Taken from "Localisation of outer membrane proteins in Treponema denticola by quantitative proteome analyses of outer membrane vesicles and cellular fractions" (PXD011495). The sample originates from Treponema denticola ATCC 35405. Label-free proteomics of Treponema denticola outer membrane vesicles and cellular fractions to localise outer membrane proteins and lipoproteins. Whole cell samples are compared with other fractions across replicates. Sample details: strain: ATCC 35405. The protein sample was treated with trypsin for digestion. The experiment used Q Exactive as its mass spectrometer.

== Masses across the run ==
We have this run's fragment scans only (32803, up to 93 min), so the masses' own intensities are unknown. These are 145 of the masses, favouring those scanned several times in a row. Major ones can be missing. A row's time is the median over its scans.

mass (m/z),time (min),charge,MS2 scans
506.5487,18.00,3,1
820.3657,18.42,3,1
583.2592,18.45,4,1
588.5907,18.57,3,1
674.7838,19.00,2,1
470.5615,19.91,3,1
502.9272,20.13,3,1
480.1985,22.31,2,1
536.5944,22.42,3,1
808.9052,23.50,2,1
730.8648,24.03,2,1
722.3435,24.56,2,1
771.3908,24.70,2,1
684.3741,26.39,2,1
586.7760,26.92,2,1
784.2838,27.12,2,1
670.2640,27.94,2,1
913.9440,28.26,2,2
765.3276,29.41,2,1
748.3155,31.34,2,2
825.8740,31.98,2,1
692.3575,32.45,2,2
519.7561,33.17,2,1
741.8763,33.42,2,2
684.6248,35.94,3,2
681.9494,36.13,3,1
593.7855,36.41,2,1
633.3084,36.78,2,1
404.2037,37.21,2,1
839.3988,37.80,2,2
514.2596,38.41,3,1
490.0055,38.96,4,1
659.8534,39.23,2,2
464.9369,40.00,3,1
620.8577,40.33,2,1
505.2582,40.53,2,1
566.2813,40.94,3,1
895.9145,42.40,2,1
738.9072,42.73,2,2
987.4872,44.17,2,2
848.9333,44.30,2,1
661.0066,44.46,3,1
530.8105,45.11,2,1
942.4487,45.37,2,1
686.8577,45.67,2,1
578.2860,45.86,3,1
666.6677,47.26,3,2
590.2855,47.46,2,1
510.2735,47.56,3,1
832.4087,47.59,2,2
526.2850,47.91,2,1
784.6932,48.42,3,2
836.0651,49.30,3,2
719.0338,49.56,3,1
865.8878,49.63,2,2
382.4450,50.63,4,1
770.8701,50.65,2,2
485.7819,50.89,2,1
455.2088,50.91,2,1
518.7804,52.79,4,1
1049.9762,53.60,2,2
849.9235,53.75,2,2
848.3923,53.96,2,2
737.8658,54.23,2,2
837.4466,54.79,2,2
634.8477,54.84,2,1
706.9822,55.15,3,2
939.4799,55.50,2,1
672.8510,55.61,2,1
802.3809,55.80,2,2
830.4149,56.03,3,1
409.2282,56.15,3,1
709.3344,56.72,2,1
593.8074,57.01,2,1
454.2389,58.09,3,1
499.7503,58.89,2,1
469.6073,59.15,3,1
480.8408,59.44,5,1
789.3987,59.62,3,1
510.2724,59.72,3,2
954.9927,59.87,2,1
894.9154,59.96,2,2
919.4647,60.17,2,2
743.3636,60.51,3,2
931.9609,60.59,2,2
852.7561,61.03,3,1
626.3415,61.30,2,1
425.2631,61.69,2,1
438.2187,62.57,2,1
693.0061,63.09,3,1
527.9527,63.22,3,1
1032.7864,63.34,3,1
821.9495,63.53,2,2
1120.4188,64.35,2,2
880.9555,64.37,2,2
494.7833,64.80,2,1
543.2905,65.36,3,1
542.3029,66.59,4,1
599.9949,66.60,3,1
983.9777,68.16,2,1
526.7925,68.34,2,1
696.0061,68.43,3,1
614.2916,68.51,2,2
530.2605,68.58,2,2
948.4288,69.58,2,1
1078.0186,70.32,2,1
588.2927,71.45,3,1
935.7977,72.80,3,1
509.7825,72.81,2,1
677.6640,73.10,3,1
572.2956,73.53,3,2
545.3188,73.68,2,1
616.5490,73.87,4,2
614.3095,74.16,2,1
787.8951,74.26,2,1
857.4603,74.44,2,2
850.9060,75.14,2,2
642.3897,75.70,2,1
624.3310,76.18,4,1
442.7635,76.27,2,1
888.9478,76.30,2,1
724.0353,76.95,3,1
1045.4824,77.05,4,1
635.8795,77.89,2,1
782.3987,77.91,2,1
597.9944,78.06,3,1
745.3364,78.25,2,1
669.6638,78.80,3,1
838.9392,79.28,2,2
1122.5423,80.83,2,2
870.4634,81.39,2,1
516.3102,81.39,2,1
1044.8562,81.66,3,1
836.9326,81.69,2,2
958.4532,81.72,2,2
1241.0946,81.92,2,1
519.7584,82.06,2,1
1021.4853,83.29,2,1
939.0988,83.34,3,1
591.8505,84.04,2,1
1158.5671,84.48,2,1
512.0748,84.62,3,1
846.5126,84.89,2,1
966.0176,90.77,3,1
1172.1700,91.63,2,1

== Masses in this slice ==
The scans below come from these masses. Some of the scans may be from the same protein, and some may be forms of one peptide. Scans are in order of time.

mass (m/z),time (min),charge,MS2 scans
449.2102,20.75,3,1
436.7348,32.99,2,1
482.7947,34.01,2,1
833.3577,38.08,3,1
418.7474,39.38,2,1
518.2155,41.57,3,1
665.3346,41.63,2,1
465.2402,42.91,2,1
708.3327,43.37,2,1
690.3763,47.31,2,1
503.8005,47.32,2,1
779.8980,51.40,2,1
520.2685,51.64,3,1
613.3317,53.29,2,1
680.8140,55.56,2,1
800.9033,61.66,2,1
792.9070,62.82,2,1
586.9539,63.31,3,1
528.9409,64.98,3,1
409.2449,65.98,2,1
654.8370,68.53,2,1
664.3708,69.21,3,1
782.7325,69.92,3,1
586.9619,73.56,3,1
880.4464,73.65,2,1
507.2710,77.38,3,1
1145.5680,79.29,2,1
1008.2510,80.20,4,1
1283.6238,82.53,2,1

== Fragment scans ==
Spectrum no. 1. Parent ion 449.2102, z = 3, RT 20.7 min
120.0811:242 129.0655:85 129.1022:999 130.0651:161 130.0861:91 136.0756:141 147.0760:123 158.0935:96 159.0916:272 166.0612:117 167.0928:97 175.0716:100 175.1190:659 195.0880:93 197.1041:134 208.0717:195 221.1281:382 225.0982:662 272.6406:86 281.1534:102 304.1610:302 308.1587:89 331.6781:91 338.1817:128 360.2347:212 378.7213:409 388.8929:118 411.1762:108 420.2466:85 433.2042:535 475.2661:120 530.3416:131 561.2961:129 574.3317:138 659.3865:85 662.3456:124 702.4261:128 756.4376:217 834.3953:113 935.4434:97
Peaks accounted for: y1 (175.1190) | y2 (304.1610) | y3 (433.2042) | y4 (561.2961) | y4++ (281.1534) | y5 (662.3456) | y5++ (331.6781) | y7 (834.3953) | y8 (935.4434) | b2 (225.0982) | b3 (411.1762) | y1-NH3 (158.0935) | y4-NH3++ (272.6406) | a2 (197.1041) | immonium W (159.0916)
Best candidate: SHWTGDTKEER
Probability correct: 99%
Alternative assignments: none
Source protein: Peptide ABC transporter, peptide-binding protein OppA (oppA, Q73NT1)

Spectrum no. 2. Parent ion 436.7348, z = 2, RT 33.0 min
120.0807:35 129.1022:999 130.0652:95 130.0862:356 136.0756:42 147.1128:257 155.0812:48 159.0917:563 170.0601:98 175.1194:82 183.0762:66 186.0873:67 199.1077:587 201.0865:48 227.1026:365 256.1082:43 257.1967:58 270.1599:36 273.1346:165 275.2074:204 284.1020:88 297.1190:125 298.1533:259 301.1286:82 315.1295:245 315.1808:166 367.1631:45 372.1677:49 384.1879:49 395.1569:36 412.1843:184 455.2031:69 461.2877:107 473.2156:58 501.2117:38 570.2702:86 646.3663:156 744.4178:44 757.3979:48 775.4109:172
Peaks accounted for: y1 (147.1128) | y2 (275.2074) | y3 (461.2877) | y5 (646.3663) | y6 (775.4109) | b2 (227.1026) | b4 (412.1843) | y1-H2O (129.1022) | y1-NH3 (130.0862) | y2-H2O (257.1967) | y6-H2O (757.3979) | b4-NH3 (395.1569) | a2 (199.1077) | a4 (384.1879) | internal EA-H2O (183.0762) | internal AN (186.0873) | internal EA (201.0865) | internal NW-CO (273.1346) | internal EAN-H2O (297.1190) | internal NW (301.1286) | internal EAN (315.1295) | internal WK (315.1808) | internal ANW (372.1677) | internal EANW (501.2117) | immonium W (159.0917)
Best candidate: PEANWKK
Probability correct: 99%
Alternative assignments: none
Source protein: Peptide ABC transporter, peptide-binding protein OppA (oppA, Q73NT1)

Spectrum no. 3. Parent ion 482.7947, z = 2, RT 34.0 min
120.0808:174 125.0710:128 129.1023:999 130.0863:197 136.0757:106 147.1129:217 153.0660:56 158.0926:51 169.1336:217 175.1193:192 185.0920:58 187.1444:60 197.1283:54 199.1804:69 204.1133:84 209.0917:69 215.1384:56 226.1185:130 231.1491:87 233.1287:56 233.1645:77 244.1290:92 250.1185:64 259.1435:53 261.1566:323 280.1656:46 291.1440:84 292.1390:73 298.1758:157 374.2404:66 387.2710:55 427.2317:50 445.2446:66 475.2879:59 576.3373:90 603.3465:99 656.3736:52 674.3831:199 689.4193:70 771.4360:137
Peaks accounted for: y1 (147.1129) | y2 (261.1566) | y3 (374.2404) | y4 (475.2879) | y5 (576.3373) | y6 (689.4193) | y1-H2O (129.1023) | y1-NH3 (130.0863) | y2-NH3 (244.1290) | b2-NH3 (259.1435) | immonium F (120.0808)
Best candidate: KFITTINK
Probability correct: 99%
Alternative assignments: none
Source protein: Peptide ABC transporter, peptide-binding protein OppA (oppA, Q73NT1)

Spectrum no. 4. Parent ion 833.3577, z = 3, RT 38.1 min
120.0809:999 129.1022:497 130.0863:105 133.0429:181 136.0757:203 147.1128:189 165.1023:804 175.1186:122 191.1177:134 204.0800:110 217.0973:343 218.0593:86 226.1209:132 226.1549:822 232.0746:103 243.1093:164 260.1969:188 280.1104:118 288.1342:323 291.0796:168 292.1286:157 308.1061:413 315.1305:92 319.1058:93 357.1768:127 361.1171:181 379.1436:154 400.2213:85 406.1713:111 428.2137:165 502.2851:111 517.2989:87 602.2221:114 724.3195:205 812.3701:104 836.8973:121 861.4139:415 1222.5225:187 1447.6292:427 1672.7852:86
Peaks accounted for: y1 (147.1128) | y2 (260.1969) | y5 (517.2989) | y8 (861.4139) | y12 (1222.5225) | y14 (1447.6292) | y14++ (724.3195) | y16 (1672.7852) | y16++ (836.8973) | b2 (308.1061) | b3 (379.1436) | y1-H2O (129.1022) | y1-NH3 (130.0863) | a2 (280.1104) | internal C(cam)A-CO (204.0800) | internal C(cam)G (218.0593) | internal PQ (226.1209) | internal PK (226.1549) | internal C(cam)A (232.0746) | internal C(cam)GT (319.1058) | internal C(cam)AE (361.1171) | internal PSC(cam)GAE (602.2221) | immonium F (120.0809) | immonium C(cam) (133.0429)
Best candidate: FC(cam)AEC(cam)GTPKPQGSGC(cam)PSC(cam)GAELK
Probability correct: 90%
Alternative assignments: none
Source protein: SPFH domain-containing protein (TDE_2485, Q73JS5)

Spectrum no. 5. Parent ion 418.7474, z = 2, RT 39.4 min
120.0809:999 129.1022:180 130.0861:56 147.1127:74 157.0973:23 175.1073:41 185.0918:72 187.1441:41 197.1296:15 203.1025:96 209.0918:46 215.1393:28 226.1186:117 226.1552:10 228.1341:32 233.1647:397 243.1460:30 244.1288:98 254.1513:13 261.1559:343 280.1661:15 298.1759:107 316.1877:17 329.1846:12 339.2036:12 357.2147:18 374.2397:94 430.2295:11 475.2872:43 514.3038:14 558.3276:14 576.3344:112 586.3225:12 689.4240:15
Compared with scan 3, the neutral mass is about 128.09 Da lighter. The peaks in common include scan 3's y1, y3, y4 and y6.
Peaks accounted for: y1 (147.1127) | y3 (374.2397) | y4 (475.2872) | y6 (689.4240) | b2 (261.1559) | b5 (576.3344) | y1-H2O (129.1022) | y1-NH3 (130.0861) | y2-NH3 (244.1288) | y3-NH3 (357.2147) | b2-H2O (243.1460) | b5-H2O (558.3276) | a2 (233.1647) | internal TT-CO (175.1073) | internal TT-H2O (185.0918) | internal IT-CO (187.1441) | internal IT-H2O (197.1296) | internal TT (203.1025) | internal IT (215.1393) | internal IN (228.1341) | internal ITT-H2O (298.1759) | internal ITT (316.1877) | internal TIN (329.1846) | internal TTIN (430.2295) | immonium F (120.0809)
Best candidate: FITTINK
Probability correct: 99%
Alternative assignments: none
Source protein: Peptide ABC transporter, peptide-binding protein OppA (oppA, Q73NT1)

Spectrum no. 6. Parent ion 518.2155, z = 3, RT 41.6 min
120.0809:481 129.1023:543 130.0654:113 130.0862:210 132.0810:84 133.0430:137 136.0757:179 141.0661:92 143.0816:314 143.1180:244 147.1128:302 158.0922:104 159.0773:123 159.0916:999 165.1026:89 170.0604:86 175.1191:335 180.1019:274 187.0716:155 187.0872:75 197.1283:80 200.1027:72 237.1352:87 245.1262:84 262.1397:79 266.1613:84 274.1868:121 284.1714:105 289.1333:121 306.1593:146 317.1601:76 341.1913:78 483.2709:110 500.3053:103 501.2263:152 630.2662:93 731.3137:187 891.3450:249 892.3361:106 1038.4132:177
Peaks accounted for: y1 (147.1128) | y2 (284.1714) | y3 (341.1913) | y4 (501.2263) | y5 (630.2662) | y6 (731.3137) | y7 (891.3450) | y8 (1038.4132) | b2 (143.0816) | b3 (200.1027) | y1-H2O (129.1023) | y1-NH3 (130.0862) | y2-H2O (266.1613) | internal GE-CO (159.0773) | internal GE (187.0716) | immonium F (120.0809) | immonium C(cam) (133.0430) | immonium W (159.0916)
Best candidate: AAGEWFC(cam)TEC(cam)GHK
Probability correct: 99%
Alternative assignments: none
Source protein: SPFH domain-containing protein (TDE_2485, Q73JS5)

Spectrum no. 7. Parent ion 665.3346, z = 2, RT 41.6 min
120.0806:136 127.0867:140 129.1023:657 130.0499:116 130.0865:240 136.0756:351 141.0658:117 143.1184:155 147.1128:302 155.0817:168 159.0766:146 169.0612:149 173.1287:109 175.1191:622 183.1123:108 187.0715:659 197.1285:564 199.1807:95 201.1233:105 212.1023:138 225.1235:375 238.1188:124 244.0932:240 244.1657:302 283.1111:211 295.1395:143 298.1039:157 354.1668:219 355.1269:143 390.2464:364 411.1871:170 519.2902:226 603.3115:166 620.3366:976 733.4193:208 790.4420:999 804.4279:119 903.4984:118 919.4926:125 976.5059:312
Peaks accounted for: y1 (175.1191) | y3 (390.2464) | y4 (519.2902) | y5 (620.3366) | y6 (733.4193) | y7 (790.4420) | y8 (919.4926) | y9 (976.5059) | b2 (225.1235) | b3 (354.1668) | b4 (411.1871) | y5-NH3 (603.3115) | a2 (197.1285) | internal EG-CO (159.0766) | internal EG-H2O (169.0612) | internal EG (187.0715) | internal GEG (244.0932)
Best candidate: (pyro)-QLEGEGITESKR
Probability correct: 99%
Alternative assignments: none
Source protein: Transcriptional regulator, GntR family (TDE_0168, Q73RC2)

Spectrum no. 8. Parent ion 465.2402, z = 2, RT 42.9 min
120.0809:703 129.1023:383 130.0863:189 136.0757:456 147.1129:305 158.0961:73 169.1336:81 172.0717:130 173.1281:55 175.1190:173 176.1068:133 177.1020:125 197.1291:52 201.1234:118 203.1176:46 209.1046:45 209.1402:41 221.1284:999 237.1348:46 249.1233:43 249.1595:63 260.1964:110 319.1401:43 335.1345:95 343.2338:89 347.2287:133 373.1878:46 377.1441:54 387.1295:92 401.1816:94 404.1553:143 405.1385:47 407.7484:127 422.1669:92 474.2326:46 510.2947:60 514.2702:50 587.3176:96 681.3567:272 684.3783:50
Peaks accounted for: y1 (147.1129) | y2 (260.1964) | y3 (347.2287) | y4 (510.2947) | y6 (681.3567) | b2 (249.1233) | y1-H2O (129.1023) | y1-NH3 (130.0863) | a2 (221.1284) | internal GN (172.0717) | internal SI-CO (173.1281) | internal SI (201.1234) | internal FGN (319.1401) | internal GNY (335.1345) | internal GNYS (422.1669) | immonium F (120.0809) | immonium Y (136.0757)
Best candidate: TFGNYSIK
Probability correct: 99%
Alternative assignments: none
Source protein: SPFH domain-containing protein (TDE_2485, Q73JS5)

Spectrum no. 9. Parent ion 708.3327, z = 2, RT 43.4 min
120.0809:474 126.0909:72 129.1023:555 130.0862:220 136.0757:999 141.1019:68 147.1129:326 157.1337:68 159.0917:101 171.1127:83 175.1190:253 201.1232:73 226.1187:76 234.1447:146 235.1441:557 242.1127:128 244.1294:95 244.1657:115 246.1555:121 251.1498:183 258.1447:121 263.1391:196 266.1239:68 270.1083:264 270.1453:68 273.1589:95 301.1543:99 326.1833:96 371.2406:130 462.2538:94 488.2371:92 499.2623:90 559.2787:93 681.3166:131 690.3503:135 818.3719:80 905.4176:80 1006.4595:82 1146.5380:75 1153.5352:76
Peaks accounted for: y1 (147.1129) | y6 (681.3166) | y7 (818.3719) | y8 (905.4176) | y9 (1006.4595) | y10 (1153.5352) | b2 (263.1391) | y1-H2O (129.1023) | y1-NH3 (130.0862) | y2-H2O (244.1294) | a2 (235.1441) | immonium F (120.0809) | immonium Y (136.0757)
Best candidate: YVFTSHNGFTDK
Probability correct: 99%
Alternative assignments: none
Source protein: Metallo-beta-lactamase family protein (TDE_0462, Q73QI1)

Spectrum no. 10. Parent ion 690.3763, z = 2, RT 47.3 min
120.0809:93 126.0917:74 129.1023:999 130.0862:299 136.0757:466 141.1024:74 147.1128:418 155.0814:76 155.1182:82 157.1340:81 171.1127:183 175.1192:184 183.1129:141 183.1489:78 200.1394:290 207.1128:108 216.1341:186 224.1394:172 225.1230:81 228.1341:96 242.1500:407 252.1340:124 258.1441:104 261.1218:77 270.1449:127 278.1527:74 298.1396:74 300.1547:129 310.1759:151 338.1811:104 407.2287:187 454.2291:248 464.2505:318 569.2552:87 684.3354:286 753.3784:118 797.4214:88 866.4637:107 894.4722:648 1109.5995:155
Peaks accounted for: y1 (147.1128) | y2 (310.1759) | y4 (454.2291) | y5 (569.2552) | y7 (753.3784) | y8 (866.4637) | y1-H2O (129.1023) | y1-NH3 (130.0862) | internal AID (300.1547) | immonium Y (136.0757)
Best candidate: KGNTLIAIDSGYK
Probability correct: 90%
Alternative assignments: none
Source protein: Metallo-beta-lactamase family protein (TDE_0462, Q73QI1)

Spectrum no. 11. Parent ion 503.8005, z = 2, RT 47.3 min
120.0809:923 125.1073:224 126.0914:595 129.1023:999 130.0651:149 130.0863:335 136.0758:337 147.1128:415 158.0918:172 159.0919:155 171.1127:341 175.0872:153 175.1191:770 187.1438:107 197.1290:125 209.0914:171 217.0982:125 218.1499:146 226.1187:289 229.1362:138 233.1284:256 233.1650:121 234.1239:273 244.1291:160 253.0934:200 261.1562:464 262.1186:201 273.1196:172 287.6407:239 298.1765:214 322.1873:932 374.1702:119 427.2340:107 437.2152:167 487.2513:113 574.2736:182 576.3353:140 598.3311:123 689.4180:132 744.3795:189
Against scan 3, this peptide measures about 42.01 Da heavier. Recurring here: scan 3's y1, y2, y5 and y6.
Peaks accounted for: y1 (147.1128) | y2 (261.1562) | y5 (576.3353) | y6 (689.4180) | b1 (171.1127) | y1-H2O (129.1023) | y1-NH3 (130.0863) | y2-NH3 (244.1291) | immonium F (120.0809)
Best candidate: (ac)-KFITTINK
Probability correct: 90%
Alternative assignments: none
Source protein: Peptide ABC transporter, peptide-binding protein OppA (oppA, Q73NT1)

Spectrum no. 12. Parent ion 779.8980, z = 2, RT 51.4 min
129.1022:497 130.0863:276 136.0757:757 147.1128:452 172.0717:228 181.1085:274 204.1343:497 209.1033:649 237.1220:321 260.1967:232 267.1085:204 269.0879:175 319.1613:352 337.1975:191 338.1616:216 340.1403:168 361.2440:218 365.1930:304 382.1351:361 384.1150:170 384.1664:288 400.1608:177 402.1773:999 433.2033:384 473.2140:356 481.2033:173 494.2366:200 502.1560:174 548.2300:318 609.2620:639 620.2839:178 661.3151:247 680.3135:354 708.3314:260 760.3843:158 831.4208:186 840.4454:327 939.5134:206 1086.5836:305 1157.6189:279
Peaks accounted for: y1 (147.1128) | y2 (260.1967) | y3 (361.2440) | y8 (840.4454) | y9 (939.5134) | y10 (1086.5836) | y11 (1157.6189) | b3 (402.1773) | b4 (473.2140) | b5 (620.2839) | y1-H2O (129.1022) | y1-NH3 (130.0863) | b3-H2O (384.1664) | a2 (237.1220) | internal HA-CO (181.1085) | internal HA (209.1033) | immonium Y (136.0757)
Best candidate: TYHAFVGGTTYTLK
Probability correct: 99%
Alternative assignments: none
Source protein: Peptide ABC transporter, peptide-binding protein OppA (oppA, Q73NT1)

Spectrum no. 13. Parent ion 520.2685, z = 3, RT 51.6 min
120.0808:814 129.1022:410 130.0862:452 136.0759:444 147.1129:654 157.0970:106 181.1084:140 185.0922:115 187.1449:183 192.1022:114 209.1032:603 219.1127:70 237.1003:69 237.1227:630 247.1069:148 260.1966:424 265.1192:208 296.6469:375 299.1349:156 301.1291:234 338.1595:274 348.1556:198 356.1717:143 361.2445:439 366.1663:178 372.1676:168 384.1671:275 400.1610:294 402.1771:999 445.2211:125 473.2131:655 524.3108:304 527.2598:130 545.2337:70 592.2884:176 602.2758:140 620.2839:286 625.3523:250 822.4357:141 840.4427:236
Same neutral mass as scan 12, in a different charge state and at about the same time. The peaks in common include that scan's b3, b4, b5, y1, y2, y3 and y8.
Peaks accounted for: y1 (147.1129) | y2 (260.1966) | y3 (361.2445) | y4 (524.3108) | y5 (625.3523) | y8 (840.4427) | b2 (265.1192) | b3 (402.1771) | b4 (473.2131) | b5 (620.2839) | y1-H2O (129.1022) | y1-NH3 (130.0862) | y8-H2O (822.4357) | b2-H2O (247.1069) | b3-H2O (384.1671) | b5-H2O (602.2758) | a2 (237.1227) | a4 (445.2211) | a5 (592.2884) | internal VG (157.0970) | internal HA-CO (181.1084) | internal HA (209.1032) | internal AF (219.1127) | internal YH (301.1291) | internal TTY-H2O (348.1556) | internal HAF (356.1717) | internal TTY (366.1663) | internal YHA (372.1676) | immonium F (120.0808) | immonium Y (136.0759)
Best candidate: TYHAFVGGTTYTLK
Probability correct: 99%
Alternative assignments: none
Source protein: Peptide ABC transporter, peptide-binding protein OppA (oppA, Q73NT1)

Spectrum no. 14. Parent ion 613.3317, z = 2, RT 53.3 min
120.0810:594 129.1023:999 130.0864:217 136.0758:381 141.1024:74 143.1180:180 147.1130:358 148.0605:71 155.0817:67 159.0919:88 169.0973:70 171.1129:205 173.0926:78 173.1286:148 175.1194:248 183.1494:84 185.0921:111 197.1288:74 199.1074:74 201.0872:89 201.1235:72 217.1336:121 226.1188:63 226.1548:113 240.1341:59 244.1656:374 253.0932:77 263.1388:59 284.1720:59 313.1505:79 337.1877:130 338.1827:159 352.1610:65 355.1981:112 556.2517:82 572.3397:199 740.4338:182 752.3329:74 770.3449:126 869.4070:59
Peaks accounted for: y1 (147.1130) | y2 (244.1656) | b2 (201.0872) | b5 (556.2517) | b7 (770.3449) | y1-H2O (129.1023) | y1-NH3 (130.0864) | y2-H2O (226.1548) | b7-H2O (752.3329) | a2 (173.0926) | internal HVD (352.1610) | immonium F (120.0810)
Best candidate: EAFAHVDVIPK
Probability correct: 99%
Alternative assignments: none
Source protein: Metallo-beta-lactamase family protein (TDE_0462, Q73QI1)

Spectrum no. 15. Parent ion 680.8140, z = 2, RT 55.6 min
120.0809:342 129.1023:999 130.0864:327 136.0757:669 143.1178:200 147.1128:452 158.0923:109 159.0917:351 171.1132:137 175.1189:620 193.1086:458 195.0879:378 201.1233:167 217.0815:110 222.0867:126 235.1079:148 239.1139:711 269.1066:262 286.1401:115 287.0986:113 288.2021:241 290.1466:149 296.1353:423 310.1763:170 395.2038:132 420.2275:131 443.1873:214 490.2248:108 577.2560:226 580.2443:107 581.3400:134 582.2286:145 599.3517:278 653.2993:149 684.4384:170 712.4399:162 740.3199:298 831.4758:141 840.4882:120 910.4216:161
Peaks accounted for: y1 (147.1128) | y3 (420.2275) | b2 (269.1066) | y1-H2O (129.1023) | y1-NH3 (130.0864) | b5-H2O (580.2443) | immonium W (159.0917)
Best candidate: HMSEILDDSWK
Probability correct: 90%
Alternative assignments: none
Source protein: SPFH domain-containing protein (TDE_2485, Q73JS5)

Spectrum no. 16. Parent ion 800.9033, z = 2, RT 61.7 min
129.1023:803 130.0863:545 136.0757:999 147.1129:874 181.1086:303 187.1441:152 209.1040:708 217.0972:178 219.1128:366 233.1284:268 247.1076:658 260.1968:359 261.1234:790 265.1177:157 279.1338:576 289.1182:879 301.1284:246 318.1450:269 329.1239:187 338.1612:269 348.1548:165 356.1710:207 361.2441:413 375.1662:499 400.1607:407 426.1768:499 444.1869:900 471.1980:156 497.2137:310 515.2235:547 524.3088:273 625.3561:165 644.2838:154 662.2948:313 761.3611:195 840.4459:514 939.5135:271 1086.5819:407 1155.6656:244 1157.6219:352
Relative to scan 13, this peptide measures about 42.01 Da heavier. Shared peaks include that scan's y1, y2, y3, y4, y5 and y8. Moved by the same mass: scan 13's b3 to 444.1869, b4 to 515.2235, b5 to 662.2948.
Peaks accounted for: y1 (147.1129) | y2 (260.1968) | y3 (361.2441) | y4 (524.3088) | y5 (625.3561) | y8 (840.4459) | y9 (939.5135) | y10 (1086.5819) | y11 (1157.6219) | b3 (444.1869) | b4 (515.2235) | b5 (662.2948) | b6 (761.3611) | y1-H2O (129.1023) | y1-NH3 (130.0863) | b2-H2O (289.1182) | b3-H2O (426.1768) | b4-H2O (497.2137) | b5-H2O (644.2838) | a2 (279.1338) | internal HA-CO (181.1086) | internal HA (209.1040) | internal AF (219.1128) | internal TY-H2O (247.1076) | internal TY (265.1177) | internal YH (301.1284) | internal HAF (356.1710) | immonium Y (136.0757)
Best candidate: (ac)-TYHAFVGGTTYTLK
Probability correct: 85%
Alternative assignments: none
Source protein: Peptide ABC transporter, peptide-binding protein OppA (oppA, Q73NT1)

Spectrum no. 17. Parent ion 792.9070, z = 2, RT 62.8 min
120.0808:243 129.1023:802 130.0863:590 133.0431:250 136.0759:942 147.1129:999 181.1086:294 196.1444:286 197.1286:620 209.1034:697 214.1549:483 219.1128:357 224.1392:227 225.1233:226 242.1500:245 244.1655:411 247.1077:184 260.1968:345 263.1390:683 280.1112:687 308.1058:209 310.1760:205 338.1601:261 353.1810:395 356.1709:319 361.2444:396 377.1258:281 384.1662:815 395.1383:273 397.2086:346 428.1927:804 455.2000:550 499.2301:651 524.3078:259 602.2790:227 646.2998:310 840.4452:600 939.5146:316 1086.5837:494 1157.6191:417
Compared with scan 13, this peptide measures about 26.02 Da heavier. Recurring here: that scan's y1, y2, y3, y4 and y8. Moved by the same mass: that scan's b3 to 428.1927, b4 to 499.2301, b5 to 646.2998.
Peaks accounted for: y1 (147.1129) | y2 (260.1968) | y3 (361.2444) | y4 (524.3078) | y8 (840.4452) | y9 (939.5146) | y10 (1086.5837) | y11 (1157.6191) | b3 (428.1927) | b4 (499.2301) | b5 (646.2998) | y1-H2O (129.1023) | y1-NH3 (130.0863) | a2 (263.1390) | internal HA-CO (181.1086) | internal HA (209.1034) | internal AF (219.1128) | internal HAF (356.1709) | immonium F (120.0808) | immonium Y (136.0759)
Best candidate: (+26)-TYHAFVGGTTYTLK
Probability correct: 85%
Alternative assignments: none
Source protein: Peptide ABC transporter, peptide-binding protein OppA (oppA, Q73NT1)

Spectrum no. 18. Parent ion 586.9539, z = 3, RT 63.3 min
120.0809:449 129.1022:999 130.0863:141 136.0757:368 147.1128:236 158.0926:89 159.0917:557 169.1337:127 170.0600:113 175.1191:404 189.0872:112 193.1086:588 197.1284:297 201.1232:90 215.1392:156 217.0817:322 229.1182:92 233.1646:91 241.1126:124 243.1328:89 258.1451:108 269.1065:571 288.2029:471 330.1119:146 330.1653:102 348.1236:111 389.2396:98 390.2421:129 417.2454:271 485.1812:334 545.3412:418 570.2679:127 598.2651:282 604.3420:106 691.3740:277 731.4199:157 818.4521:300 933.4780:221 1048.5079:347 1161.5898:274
Compared with scan 15, the neutral mass is about 398.23 Da heavier. Recurring here: that scan's b2. Shifted by that mass: that scan's y1 to 545.3412 (y4 here), y3 to 818.4521 (y6 here).
Peaks accounted for: y1 (175.1191) | y2 (288.2029) | y3 (417.2454) | y4 (545.3412) | y5 (731.4199) | y6 (818.4521) | y7 (933.4780) | y8 (1048.5079) | y9 (1161.5898) | b2 (269.1065) | b4 (485.1812) | b5 (598.2651) | y1-NH3 (158.0926) | a2 (241.1126) | a5 (570.2679) | internal SE-CO (189.0872) | internal LD-CO (201.1232) | internal EI-CO (215.1392) | internal SE (217.0817) | internal LD (229.1182) | internal EI (243.1328) | internal KE (258.1451) | internal MSE-H2O (330.1119) | internal SEI (330.1653) | internal MSE (348.1236) | immonium W (159.0917)
Best candidate: HMSEILDDSWKELR
Probability correct: 99%
Alternative assignments: none
Source protein: SPFH domain-containing protein (TDE_2485, Q73JS5)

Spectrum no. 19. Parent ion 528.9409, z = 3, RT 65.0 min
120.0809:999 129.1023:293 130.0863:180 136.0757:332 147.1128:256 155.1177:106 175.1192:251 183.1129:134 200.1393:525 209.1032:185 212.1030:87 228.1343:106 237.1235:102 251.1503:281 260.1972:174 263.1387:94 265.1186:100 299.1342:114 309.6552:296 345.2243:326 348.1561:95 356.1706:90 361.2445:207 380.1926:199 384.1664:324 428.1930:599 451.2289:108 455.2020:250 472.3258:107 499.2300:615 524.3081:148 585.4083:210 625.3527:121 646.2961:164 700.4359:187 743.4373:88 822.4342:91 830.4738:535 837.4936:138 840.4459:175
The same neutral mass as scan 17, in a different charge state, but 2 min later. Recurring here: scan 17's b3, b4, b5, y1, y2, y3, y4 and y8.
Peaks accounted for: y1 (147.1128) | y2 (260.1972) | y3 (361.2445) | y4 (524.3081) | y5 (625.3527) | y8 (840.4459) | b3 (428.1930) | b4 (499.2300) | b5 (646.2961) | y1-H2O (129.1023) | y1-NH3 (130.0863) | y8-H2O (822.4342) | a2 (263.1387) | internal HA (209.1032) | internal TY-CO (237.1235) | internal TY (265.1186) | internal HAF (356.1706) | immonium F (120.0809) | immonium Y (136.0757)
Best candidate: (+26)-TYHAFVGGTTYTLK
Probability correct: 85%
Alternative assignments: none
Source protein: Peptide ABC transporter, peptide-binding protein OppA (oppA, Q73NT1)

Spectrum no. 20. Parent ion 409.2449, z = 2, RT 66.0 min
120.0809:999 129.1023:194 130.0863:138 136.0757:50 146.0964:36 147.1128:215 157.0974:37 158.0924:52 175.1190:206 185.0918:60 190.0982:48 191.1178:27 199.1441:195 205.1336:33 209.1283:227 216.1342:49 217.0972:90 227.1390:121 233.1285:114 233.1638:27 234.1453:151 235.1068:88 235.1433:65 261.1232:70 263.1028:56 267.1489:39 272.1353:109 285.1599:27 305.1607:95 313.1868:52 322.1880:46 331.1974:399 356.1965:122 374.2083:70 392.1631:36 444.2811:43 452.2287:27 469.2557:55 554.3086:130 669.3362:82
Peaks accounted for: y1 (147.1128) | y2 (234.1453) | y3 (331.1974) | y4 (444.2811) | b2 (227.1390) | b3 (374.2083) | y1-H2O (129.1023) | y1-NH3 (130.0863) | y2-H2O (216.1342) | y3-H2O (313.1868) | b2-H2O (209.1283) | b3-H2O (356.1965) | a2 (199.1441) | internal PS-CO (157.0974) | internal PS (185.0918) | internal SF-H2O (217.0972) | internal SF (235.1068) | immonium F (120.0809)
Best candidate: (+26)-ISFIPSK
Probability correct: 90%
Alternative assignments: none
Source protein: SPFH domain-containing protein (TDE_2485, Q73JS5)

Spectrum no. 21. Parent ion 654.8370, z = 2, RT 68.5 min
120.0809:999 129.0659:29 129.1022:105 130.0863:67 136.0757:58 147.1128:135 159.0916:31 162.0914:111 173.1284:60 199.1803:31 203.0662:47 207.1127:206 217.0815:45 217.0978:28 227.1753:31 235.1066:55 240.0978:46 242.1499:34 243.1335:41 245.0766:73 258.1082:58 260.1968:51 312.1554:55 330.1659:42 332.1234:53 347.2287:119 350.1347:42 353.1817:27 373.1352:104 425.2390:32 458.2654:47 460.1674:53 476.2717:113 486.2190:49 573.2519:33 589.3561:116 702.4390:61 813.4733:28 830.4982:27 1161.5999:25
Peaks accounted for: y1 (147.1128) | y2 (260.1968) | y3 (347.2287) | y4 (476.2717) | y5 (589.3561) | y6 (702.4390) | y7 (830.4982) | y10 (1161.5999) | b2 (235.1066) | b3 (350.1347) | y1-H2O (129.1022) | y1-NH3 (130.0863) | y4-H2O (458.2654) | y7-NH3 (813.4733) | b2-H2O (217.0978) | b3-H2O (332.1234) | a2 (207.1127) | internal II-CO (199.1803) | internal SD (203.0662) | internal ES (217.0815) | internal II (227.1753) | internal EQ-H2O (240.0978) | internal QI (242.1499) | internal IE (243.1335) | internal DE (245.0766) | internal EQ (258.1082) | internal IES-H2O (312.1554) | internal IES (330.1659) | internal DEQ (373.1352) | internal SDEQ (460.1674) | internal DEQI (486.2190) | immonium F (120.0809)
Best candidate: FSDEQIIESIK
Probability correct: 99%
Alternative assignments: none
Source protein: Transcriptional regulator, GntR family (TDE_0168, Q73RC2)

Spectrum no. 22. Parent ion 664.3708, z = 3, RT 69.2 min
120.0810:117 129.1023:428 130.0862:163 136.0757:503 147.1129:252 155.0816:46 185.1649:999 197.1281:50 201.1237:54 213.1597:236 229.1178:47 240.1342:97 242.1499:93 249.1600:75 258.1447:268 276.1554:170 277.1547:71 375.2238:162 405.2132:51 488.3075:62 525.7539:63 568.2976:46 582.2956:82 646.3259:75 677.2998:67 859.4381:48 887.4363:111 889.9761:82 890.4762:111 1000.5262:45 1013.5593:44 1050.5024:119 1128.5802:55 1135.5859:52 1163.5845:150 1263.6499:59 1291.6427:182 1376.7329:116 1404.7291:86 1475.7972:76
Peaks accounted for: y1 (147.1129) | y2 (276.1554) | y3 (375.2238) | y4 (488.3075) | y14++ (889.9761) | b2 (213.1597) | y1-H2O (129.1023) | y1-NH3 (130.0862) | y2-H2O (258.1447) | a2 (185.1649) | internal VE-CO (201.1237) | internal VE (229.1178) | internal LQ (242.1499) | internal IY-CO (249.1600) | internal IY (277.1547) | internal YLQ (405.2132) | immonium Y (136.0757) | y14++ iso1 (890.4762)
Best candidate: VIYDQNRPIYLQIVEK
Probability correct: 90%
Alternative assignments: none
Source protein: Transcriptional regulator, GntR family (TDE_0168, Q73RC2)

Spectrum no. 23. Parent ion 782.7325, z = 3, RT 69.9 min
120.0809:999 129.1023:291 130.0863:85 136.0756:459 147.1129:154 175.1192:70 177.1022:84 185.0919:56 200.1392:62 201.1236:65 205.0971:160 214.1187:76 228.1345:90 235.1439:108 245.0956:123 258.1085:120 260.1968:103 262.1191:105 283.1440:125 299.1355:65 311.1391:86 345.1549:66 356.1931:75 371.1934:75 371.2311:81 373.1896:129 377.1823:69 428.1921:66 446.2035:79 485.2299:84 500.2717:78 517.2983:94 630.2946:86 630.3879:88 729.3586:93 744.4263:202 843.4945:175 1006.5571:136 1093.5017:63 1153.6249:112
Peaks accounted for: y1 (147.1129) | y2 (260.1968) | y4 (517.2983) | y5 (630.3879) | y6 (744.4263) | y7 (843.4945) | y8 (1006.5571) | y9 (1153.6249) | b2 (205.0971) | b3 (262.1191) | b10 (1093.5017) | y1-H2O (129.1023) | y1-NH3 (130.0863) | y3-H2O (371.2311) | y4-NH3 (500.2717) | b4-H2O (345.1549) | b5-H2O (446.2035) | a2 (177.1022) | internal NL-CO (200.1392) | internal VN (214.1187) | internal NL (228.1345) | internal PM(ox) (245.0956) | internal QE (258.1085) | internal FY-CO (283.1440) | internal FY (311.1391) | internal NLQ (356.1931) | internal LQE (371.1934) | internal PM(ox)K (373.1896) | internal YVN (377.1823) | internal PM(ox)KQE (630.2946) | internal PM(ox)KQEV (729.3586) | immonium F (120.0809) | immonium Y (136.0756)
Best candidate: FGGTTPM(ox)KQEVFYVNLQEIK as its M+1 isotope
Probability correct: 98%
Alternative assignments: none
Source protein: SPFH domain-containing protein (TDE_2485, Q73JS5)

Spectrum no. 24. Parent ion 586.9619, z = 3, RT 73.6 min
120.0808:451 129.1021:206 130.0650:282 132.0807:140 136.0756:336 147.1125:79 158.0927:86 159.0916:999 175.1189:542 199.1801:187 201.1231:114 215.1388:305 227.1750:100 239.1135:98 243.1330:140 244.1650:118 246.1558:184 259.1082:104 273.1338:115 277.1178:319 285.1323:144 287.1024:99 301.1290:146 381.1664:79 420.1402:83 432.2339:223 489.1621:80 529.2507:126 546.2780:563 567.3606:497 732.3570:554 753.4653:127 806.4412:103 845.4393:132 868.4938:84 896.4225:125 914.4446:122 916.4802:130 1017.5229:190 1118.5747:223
Peaks accounted for: y1 (175.1189) | y2 (246.1558) | y3 (432.2339) | y4 (546.2780) | y5 (732.3570) | y6 (845.4393) | y7 (916.4802) | y8 (1017.5229) | y9 (1118.5747) | b2 (243.1330) | b8 (914.4446) | y1-NH3 (158.0927) | y4-NH3 (529.2507) | b8-H2O (896.4225) | a2 (215.1388) | internal HT (239.1135) | internal WN-CO (273.1338) | internal FH (285.1323) | internal WN (301.1290) | immonium F (120.0808) | immonium W (159.0916)
Best candidate: LENFHTTALWNWAR
Probability correct: 99%
Alternative assignments: none
Source protein: Peptide ABC transporter, peptide-binding protein OppA (oppA, Q73NT1)

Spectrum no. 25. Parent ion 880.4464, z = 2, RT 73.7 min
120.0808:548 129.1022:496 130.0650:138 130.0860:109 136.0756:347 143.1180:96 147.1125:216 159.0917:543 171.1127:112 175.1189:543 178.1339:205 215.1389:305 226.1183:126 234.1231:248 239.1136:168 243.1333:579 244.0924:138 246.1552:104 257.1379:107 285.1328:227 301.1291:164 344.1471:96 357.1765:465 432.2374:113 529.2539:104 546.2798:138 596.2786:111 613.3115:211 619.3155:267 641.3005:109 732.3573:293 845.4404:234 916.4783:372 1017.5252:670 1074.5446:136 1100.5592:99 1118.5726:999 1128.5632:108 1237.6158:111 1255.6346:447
Peaks accounted for: y1 (175.1189) | y2 (246.1552) | y3 (432.2374) | y4 (546.2798) | y5 (732.3573) | y6 (845.4404) | y7 (916.4783) | y8 (1017.5252) | y9 (1118.5726) | y10 (1255.6346) | b2 (243.1333) | b3 (357.1765) | b5 (641.3005) | y4-NH3 (529.2539) | y9-H2O (1100.5592) | y10-H2O (1237.6158) | y10-H2O++ (619.3155) | a2 (215.1389) | a5 (613.3115) | internal HT (239.1136) | internal EN (244.0924) | internal FH-CO (257.1379) | internal FH (285.1328) | internal WN (301.1291) | immonium F (120.0808) | immonium W (159.0917)
Best candidate: LENFHTTALWNWAR as its M+1 isotope
Probability correct: 90%
Alternative assignments: none
Source protein: Peptide ABC transporter, peptide-binding protein OppA (oppA, Q73NT1)

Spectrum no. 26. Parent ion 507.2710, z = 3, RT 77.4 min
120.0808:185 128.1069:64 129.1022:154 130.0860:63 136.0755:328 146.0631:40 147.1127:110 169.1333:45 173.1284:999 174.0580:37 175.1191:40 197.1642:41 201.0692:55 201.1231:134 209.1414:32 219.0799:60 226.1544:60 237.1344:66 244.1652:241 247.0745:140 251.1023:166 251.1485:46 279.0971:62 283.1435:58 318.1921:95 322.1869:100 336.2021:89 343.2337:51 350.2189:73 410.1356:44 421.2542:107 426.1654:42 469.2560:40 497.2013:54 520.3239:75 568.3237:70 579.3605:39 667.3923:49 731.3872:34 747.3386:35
Peaks accounted for: y1 (147.1127) | y2 (244.1652) | y3 (343.2337) | y5 (579.3605) | b2 (201.1231) | y1-H2O (129.1022) | y1-NH3 (130.0860) | y2-H2O (226.1544) | a2 (173.1284) | internal HV-CO (209.1414) | internal MD-CO (219.0799) | internal HV (237.1344) | internal MD (247.0745) | internal DY-CO (251.1023) | internal IH (251.1485) | internal DY (279.0971) | internal AIH (322.1869) | internal HVV (336.2021) | internal IHV (350.2189) | internal MDY (410.1356) | internal AIHV (421.2542) | internal DYF (426.1654) | internal FAIH (469.2560) | internal DYFA (497.2013) | immonium F (120.0808) | immonium Y (136.0755)
Best candidate: SLMDYFAIHVVPK
Probability correct: 90%
Alternative assignments: none
Source protein: Metallo-beta-lactamase family protein (TDE_0462, Q73QI1)

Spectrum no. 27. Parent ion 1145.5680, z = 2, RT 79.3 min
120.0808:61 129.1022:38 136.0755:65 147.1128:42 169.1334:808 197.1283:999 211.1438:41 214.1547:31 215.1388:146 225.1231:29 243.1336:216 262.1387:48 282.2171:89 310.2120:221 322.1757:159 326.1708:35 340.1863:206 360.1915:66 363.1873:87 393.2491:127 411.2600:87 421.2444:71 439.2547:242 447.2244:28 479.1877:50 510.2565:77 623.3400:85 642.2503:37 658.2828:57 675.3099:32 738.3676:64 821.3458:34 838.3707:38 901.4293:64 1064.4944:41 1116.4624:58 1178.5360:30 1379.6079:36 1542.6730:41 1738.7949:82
Peaks accounted for: y1 (147.1128) | y2 (262.1387) | y3 (363.1873) | y4 (510.2565) | y5 (623.3400) | y6 (738.3676) | y7 (901.4293) | y8 (1064.4944) | y9 (1178.5360) | y11 (1379.6079) | y12 (1542.6730) | y14 (1738.7949) | b2 (243.1336) | b3 (340.1863) | b4 (439.2547) | y1-H2O (129.1022) | b2-H2O (225.1231) | b3-H2O (322.1757) | b4-H2O (421.2444) | a2 (215.1388) | a4 (411.2600) | internal LPV (310.2120) | internal PVY (360.1915) | internal PVYS (447.2244) | internal YSNN (479.1877) | internal PVYSNN (675.3099) | immonium F (120.0808) | immonium Y (136.0755)
Best candidate: ELPVIPVYSNNYYDLFTDK
Probability correct: 99%
Alternative assignments: none
Source protein: Peptide ABC transporter, peptide-binding protein OppA (oppA, Q73NT1)

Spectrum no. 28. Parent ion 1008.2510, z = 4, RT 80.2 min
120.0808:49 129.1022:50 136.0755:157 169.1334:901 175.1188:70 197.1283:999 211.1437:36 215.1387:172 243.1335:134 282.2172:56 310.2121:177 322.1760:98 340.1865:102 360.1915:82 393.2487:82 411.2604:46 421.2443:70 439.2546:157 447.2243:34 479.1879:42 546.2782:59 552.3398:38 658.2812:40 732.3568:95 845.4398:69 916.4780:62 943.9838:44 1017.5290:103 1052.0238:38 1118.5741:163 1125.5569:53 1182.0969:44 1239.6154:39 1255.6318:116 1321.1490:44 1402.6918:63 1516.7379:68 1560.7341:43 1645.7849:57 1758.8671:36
Against scan 27, this peptide measures about 1739.85 Da heavier. Shared peaks include that scan's b2, b3 and b4.
Peaks accounted for: y1 (175.1188) | y4 (546.2782) | y5 (732.3568) | y6 (845.4398) | y7 (916.4780) | y8 (1017.5290) | y9 (1118.5741) | y10 (1255.6318) | y11 (1402.6918) | y12 (1516.7379) | y13 (1645.7849) | y14 (1758.8671) | y15++ (943.9838) | y17++ (1052.0238) | y18++ (1125.5569) | y19++ (1182.0969) | y20++ (1239.6154) | y21++ (1321.1490) | b2 (243.1335) | b3 (340.1865) | b4 (439.2546) | b5 (552.3398) | b3-H2O (322.1760) | b4-H2O (421.2443) | a2 (215.1387) | a4 (411.2604) | internal PV-CO (169.1334) | internal PV (197.1283) | internal LP (211.1437) | internal LPV (310.2121) | internal PVY (360.1915) | internal PVYS (447.2243) | internal YSNN (479.1879) | immonium F (120.0808) | immonium Y (136.0755)
Best candidate: ELPVIPVYSNNYYDLFTDKLENFHTTALWNWAR
Probability correct: 99%
Alternative assignments: none
Source protein: Peptide ABC transporter, peptide-binding protein OppA (oppA, Q73NT1)

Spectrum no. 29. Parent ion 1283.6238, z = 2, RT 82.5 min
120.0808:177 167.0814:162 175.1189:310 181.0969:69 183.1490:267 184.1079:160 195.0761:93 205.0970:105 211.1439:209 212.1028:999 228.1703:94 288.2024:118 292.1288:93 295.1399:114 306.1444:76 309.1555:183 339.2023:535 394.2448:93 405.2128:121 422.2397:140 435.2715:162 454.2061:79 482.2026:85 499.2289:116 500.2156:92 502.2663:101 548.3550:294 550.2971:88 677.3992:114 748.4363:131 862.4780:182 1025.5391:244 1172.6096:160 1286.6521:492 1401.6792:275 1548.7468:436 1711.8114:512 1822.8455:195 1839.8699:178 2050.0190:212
Peaks accounted for: y1 (175.1189) | y2 (288.2024) | y3 (435.2715) | y4 (548.3550) | y5 (677.3992) | y6 (748.4363) | y7 (862.4780) | y8 (1025.5391) | y9 (1172.6096) | y10 (1286.6521) | y11 (1401.6792) | y12 (1548.7468) | y13 (1711.8114) | y14 (1839.8699) | y16 (2050.0190) | b2 (205.0970) | b3 (306.1444) | y14-NH3 (1822.8455) | b5-H2O (499.2289) | b5-NH3 (500.2156) | internal PL-CO (183.1490) | internal PN-CO (184.1079) | internal PL (211.1439) | internal PN (212.1028) | internal QY (292.1288) | internal PNP (309.1555) | internal PLQ (339.2023) | internal LQY (405.2128) | internal PNPL (422.2397) | internal PLQY (502.2663) | internal PNPLQ (550.2971) | immonium F (120.0808)
Best candidate: FGTPNPLQYFDNFYNAELFLR
Probability correct: 99%
Alternative assignments: none
Source protein: SPFH domain-containing protein (TDE_2485, Q73JS5)

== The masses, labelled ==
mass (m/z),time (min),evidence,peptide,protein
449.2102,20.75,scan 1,SHWTGDTKEER,oppA
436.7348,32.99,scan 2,PEANWKK,oppA
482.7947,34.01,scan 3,KFITTINK,oppA
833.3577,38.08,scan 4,FC(cam)AEC(cam)GTPKPQGSGC(cam)PSC(cam)GAELK,SPFH domain-containing protein (Q73JS5)
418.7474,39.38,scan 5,FITTINK,oppA
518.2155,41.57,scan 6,AAGEWFC(cam)TEC(cam)GHK,SPFH domain-containing protein (Q73JS5)
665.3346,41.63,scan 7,(pyro)-QLEGEGITESKR,"Transcriptional regulator, GntR family (Q73RC2)"
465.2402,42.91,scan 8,TFGNYSIK,SPFH domain-containing protein (Q73JS5)
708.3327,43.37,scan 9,YVFTSHNGFTDK,Metallo-beta-lactamase family protein (Q73QI1)
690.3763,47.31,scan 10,KGNTLIAIDSGYK,Metallo-beta-lactamase family protein (Q73QI1)
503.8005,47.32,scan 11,(ac)-KFITTINK,oppA
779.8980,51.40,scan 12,TYHAFVGGTTYTLK,oppA
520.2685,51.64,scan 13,TYHAFVGGTTYTLK,oppA
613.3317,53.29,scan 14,EAFAHVDVIPK,Metallo-beta-lactamase family protein (Q73QI1)
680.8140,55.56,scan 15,HMSEILDDSWK,SPFH domain-containing protein (Q73JS5)
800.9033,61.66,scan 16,(ac)-TYHAFVGGTTYTLK,oppA
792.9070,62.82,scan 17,(+26)-TYHAFVGGTTYTLK,oppA
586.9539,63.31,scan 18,HMSEILDDSWKELR,SPFH domain-containing protein (Q73JS5)
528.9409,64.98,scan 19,(+26)-TYHAFVGGTTYTLK,oppA
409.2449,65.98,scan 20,(+26)-ISFIPSK,SPFH domain-containing protein (Q73JS5)
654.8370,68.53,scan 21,FSDEQIIESIK,"Transcriptional regulator, GntR family (Q73RC2)"
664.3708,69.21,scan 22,VIYDQNRPIYLQIVEK,"Transcriptional regulator, GntR family (Q73RC2)"
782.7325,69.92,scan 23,FGGTTPM(ox)KQEVFYVNLQEIK as its M+1 isotope,SPFH domain-containing protein (Q73JS5)
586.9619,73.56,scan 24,LENFHTTALWNWAR,oppA
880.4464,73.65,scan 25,LENFHTTALWNWAR as its M+1 isotope,oppA
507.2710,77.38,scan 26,SLMDYFAIHVVPK,Metallo-beta-lactamase family protein (Q73QI1)
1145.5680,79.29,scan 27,ELPVIPVYSNNYYDLFTDK,oppA
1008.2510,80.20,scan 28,ELPVIPVYSNNYYDLFTDKLENFHTTALWNWAR,oppA
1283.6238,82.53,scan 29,FGTPNPLQYFDNFYNAELFLR,SPFH domain-containing protein (Q73JS5)

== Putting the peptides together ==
- Scans 1, 2, 3, 5, 11, 12, 13, 16, 17, 19, 24, 25, 27 and 28: 8 peptides of Peptide ABC transporter, peptide-binding protein OppA (oppA, Q73NT1). These scans cover residues 457-481, 542-582 and 585-591 of its 591 residues.
- Scans 4, 6, 8, 15, 18, 20, 23 and 29: 8 peptides of SPFH domain-containing protein (TDE_2485, Q73JS5). These scans cover residues 116-135, 139-167, 217-223, 230-243, 354-366 and 371-393 of its 406 residues.
- Scans 7, 21 and 22: 3 peptides of Transcriptional regulator, GntR family (TDE_0168, Q73RC2). These scans cover residues 3-18, 57-68 and 105-115 of its 133 residues.
- Scans 9, 10, 14 and 26: 4 peptides of Metallo-beta-lactamase family protein (TDE_0462, Q73QI1). These scans cover residues 2-14, 49-61, 226-237 and 240-250 of its 269 residues.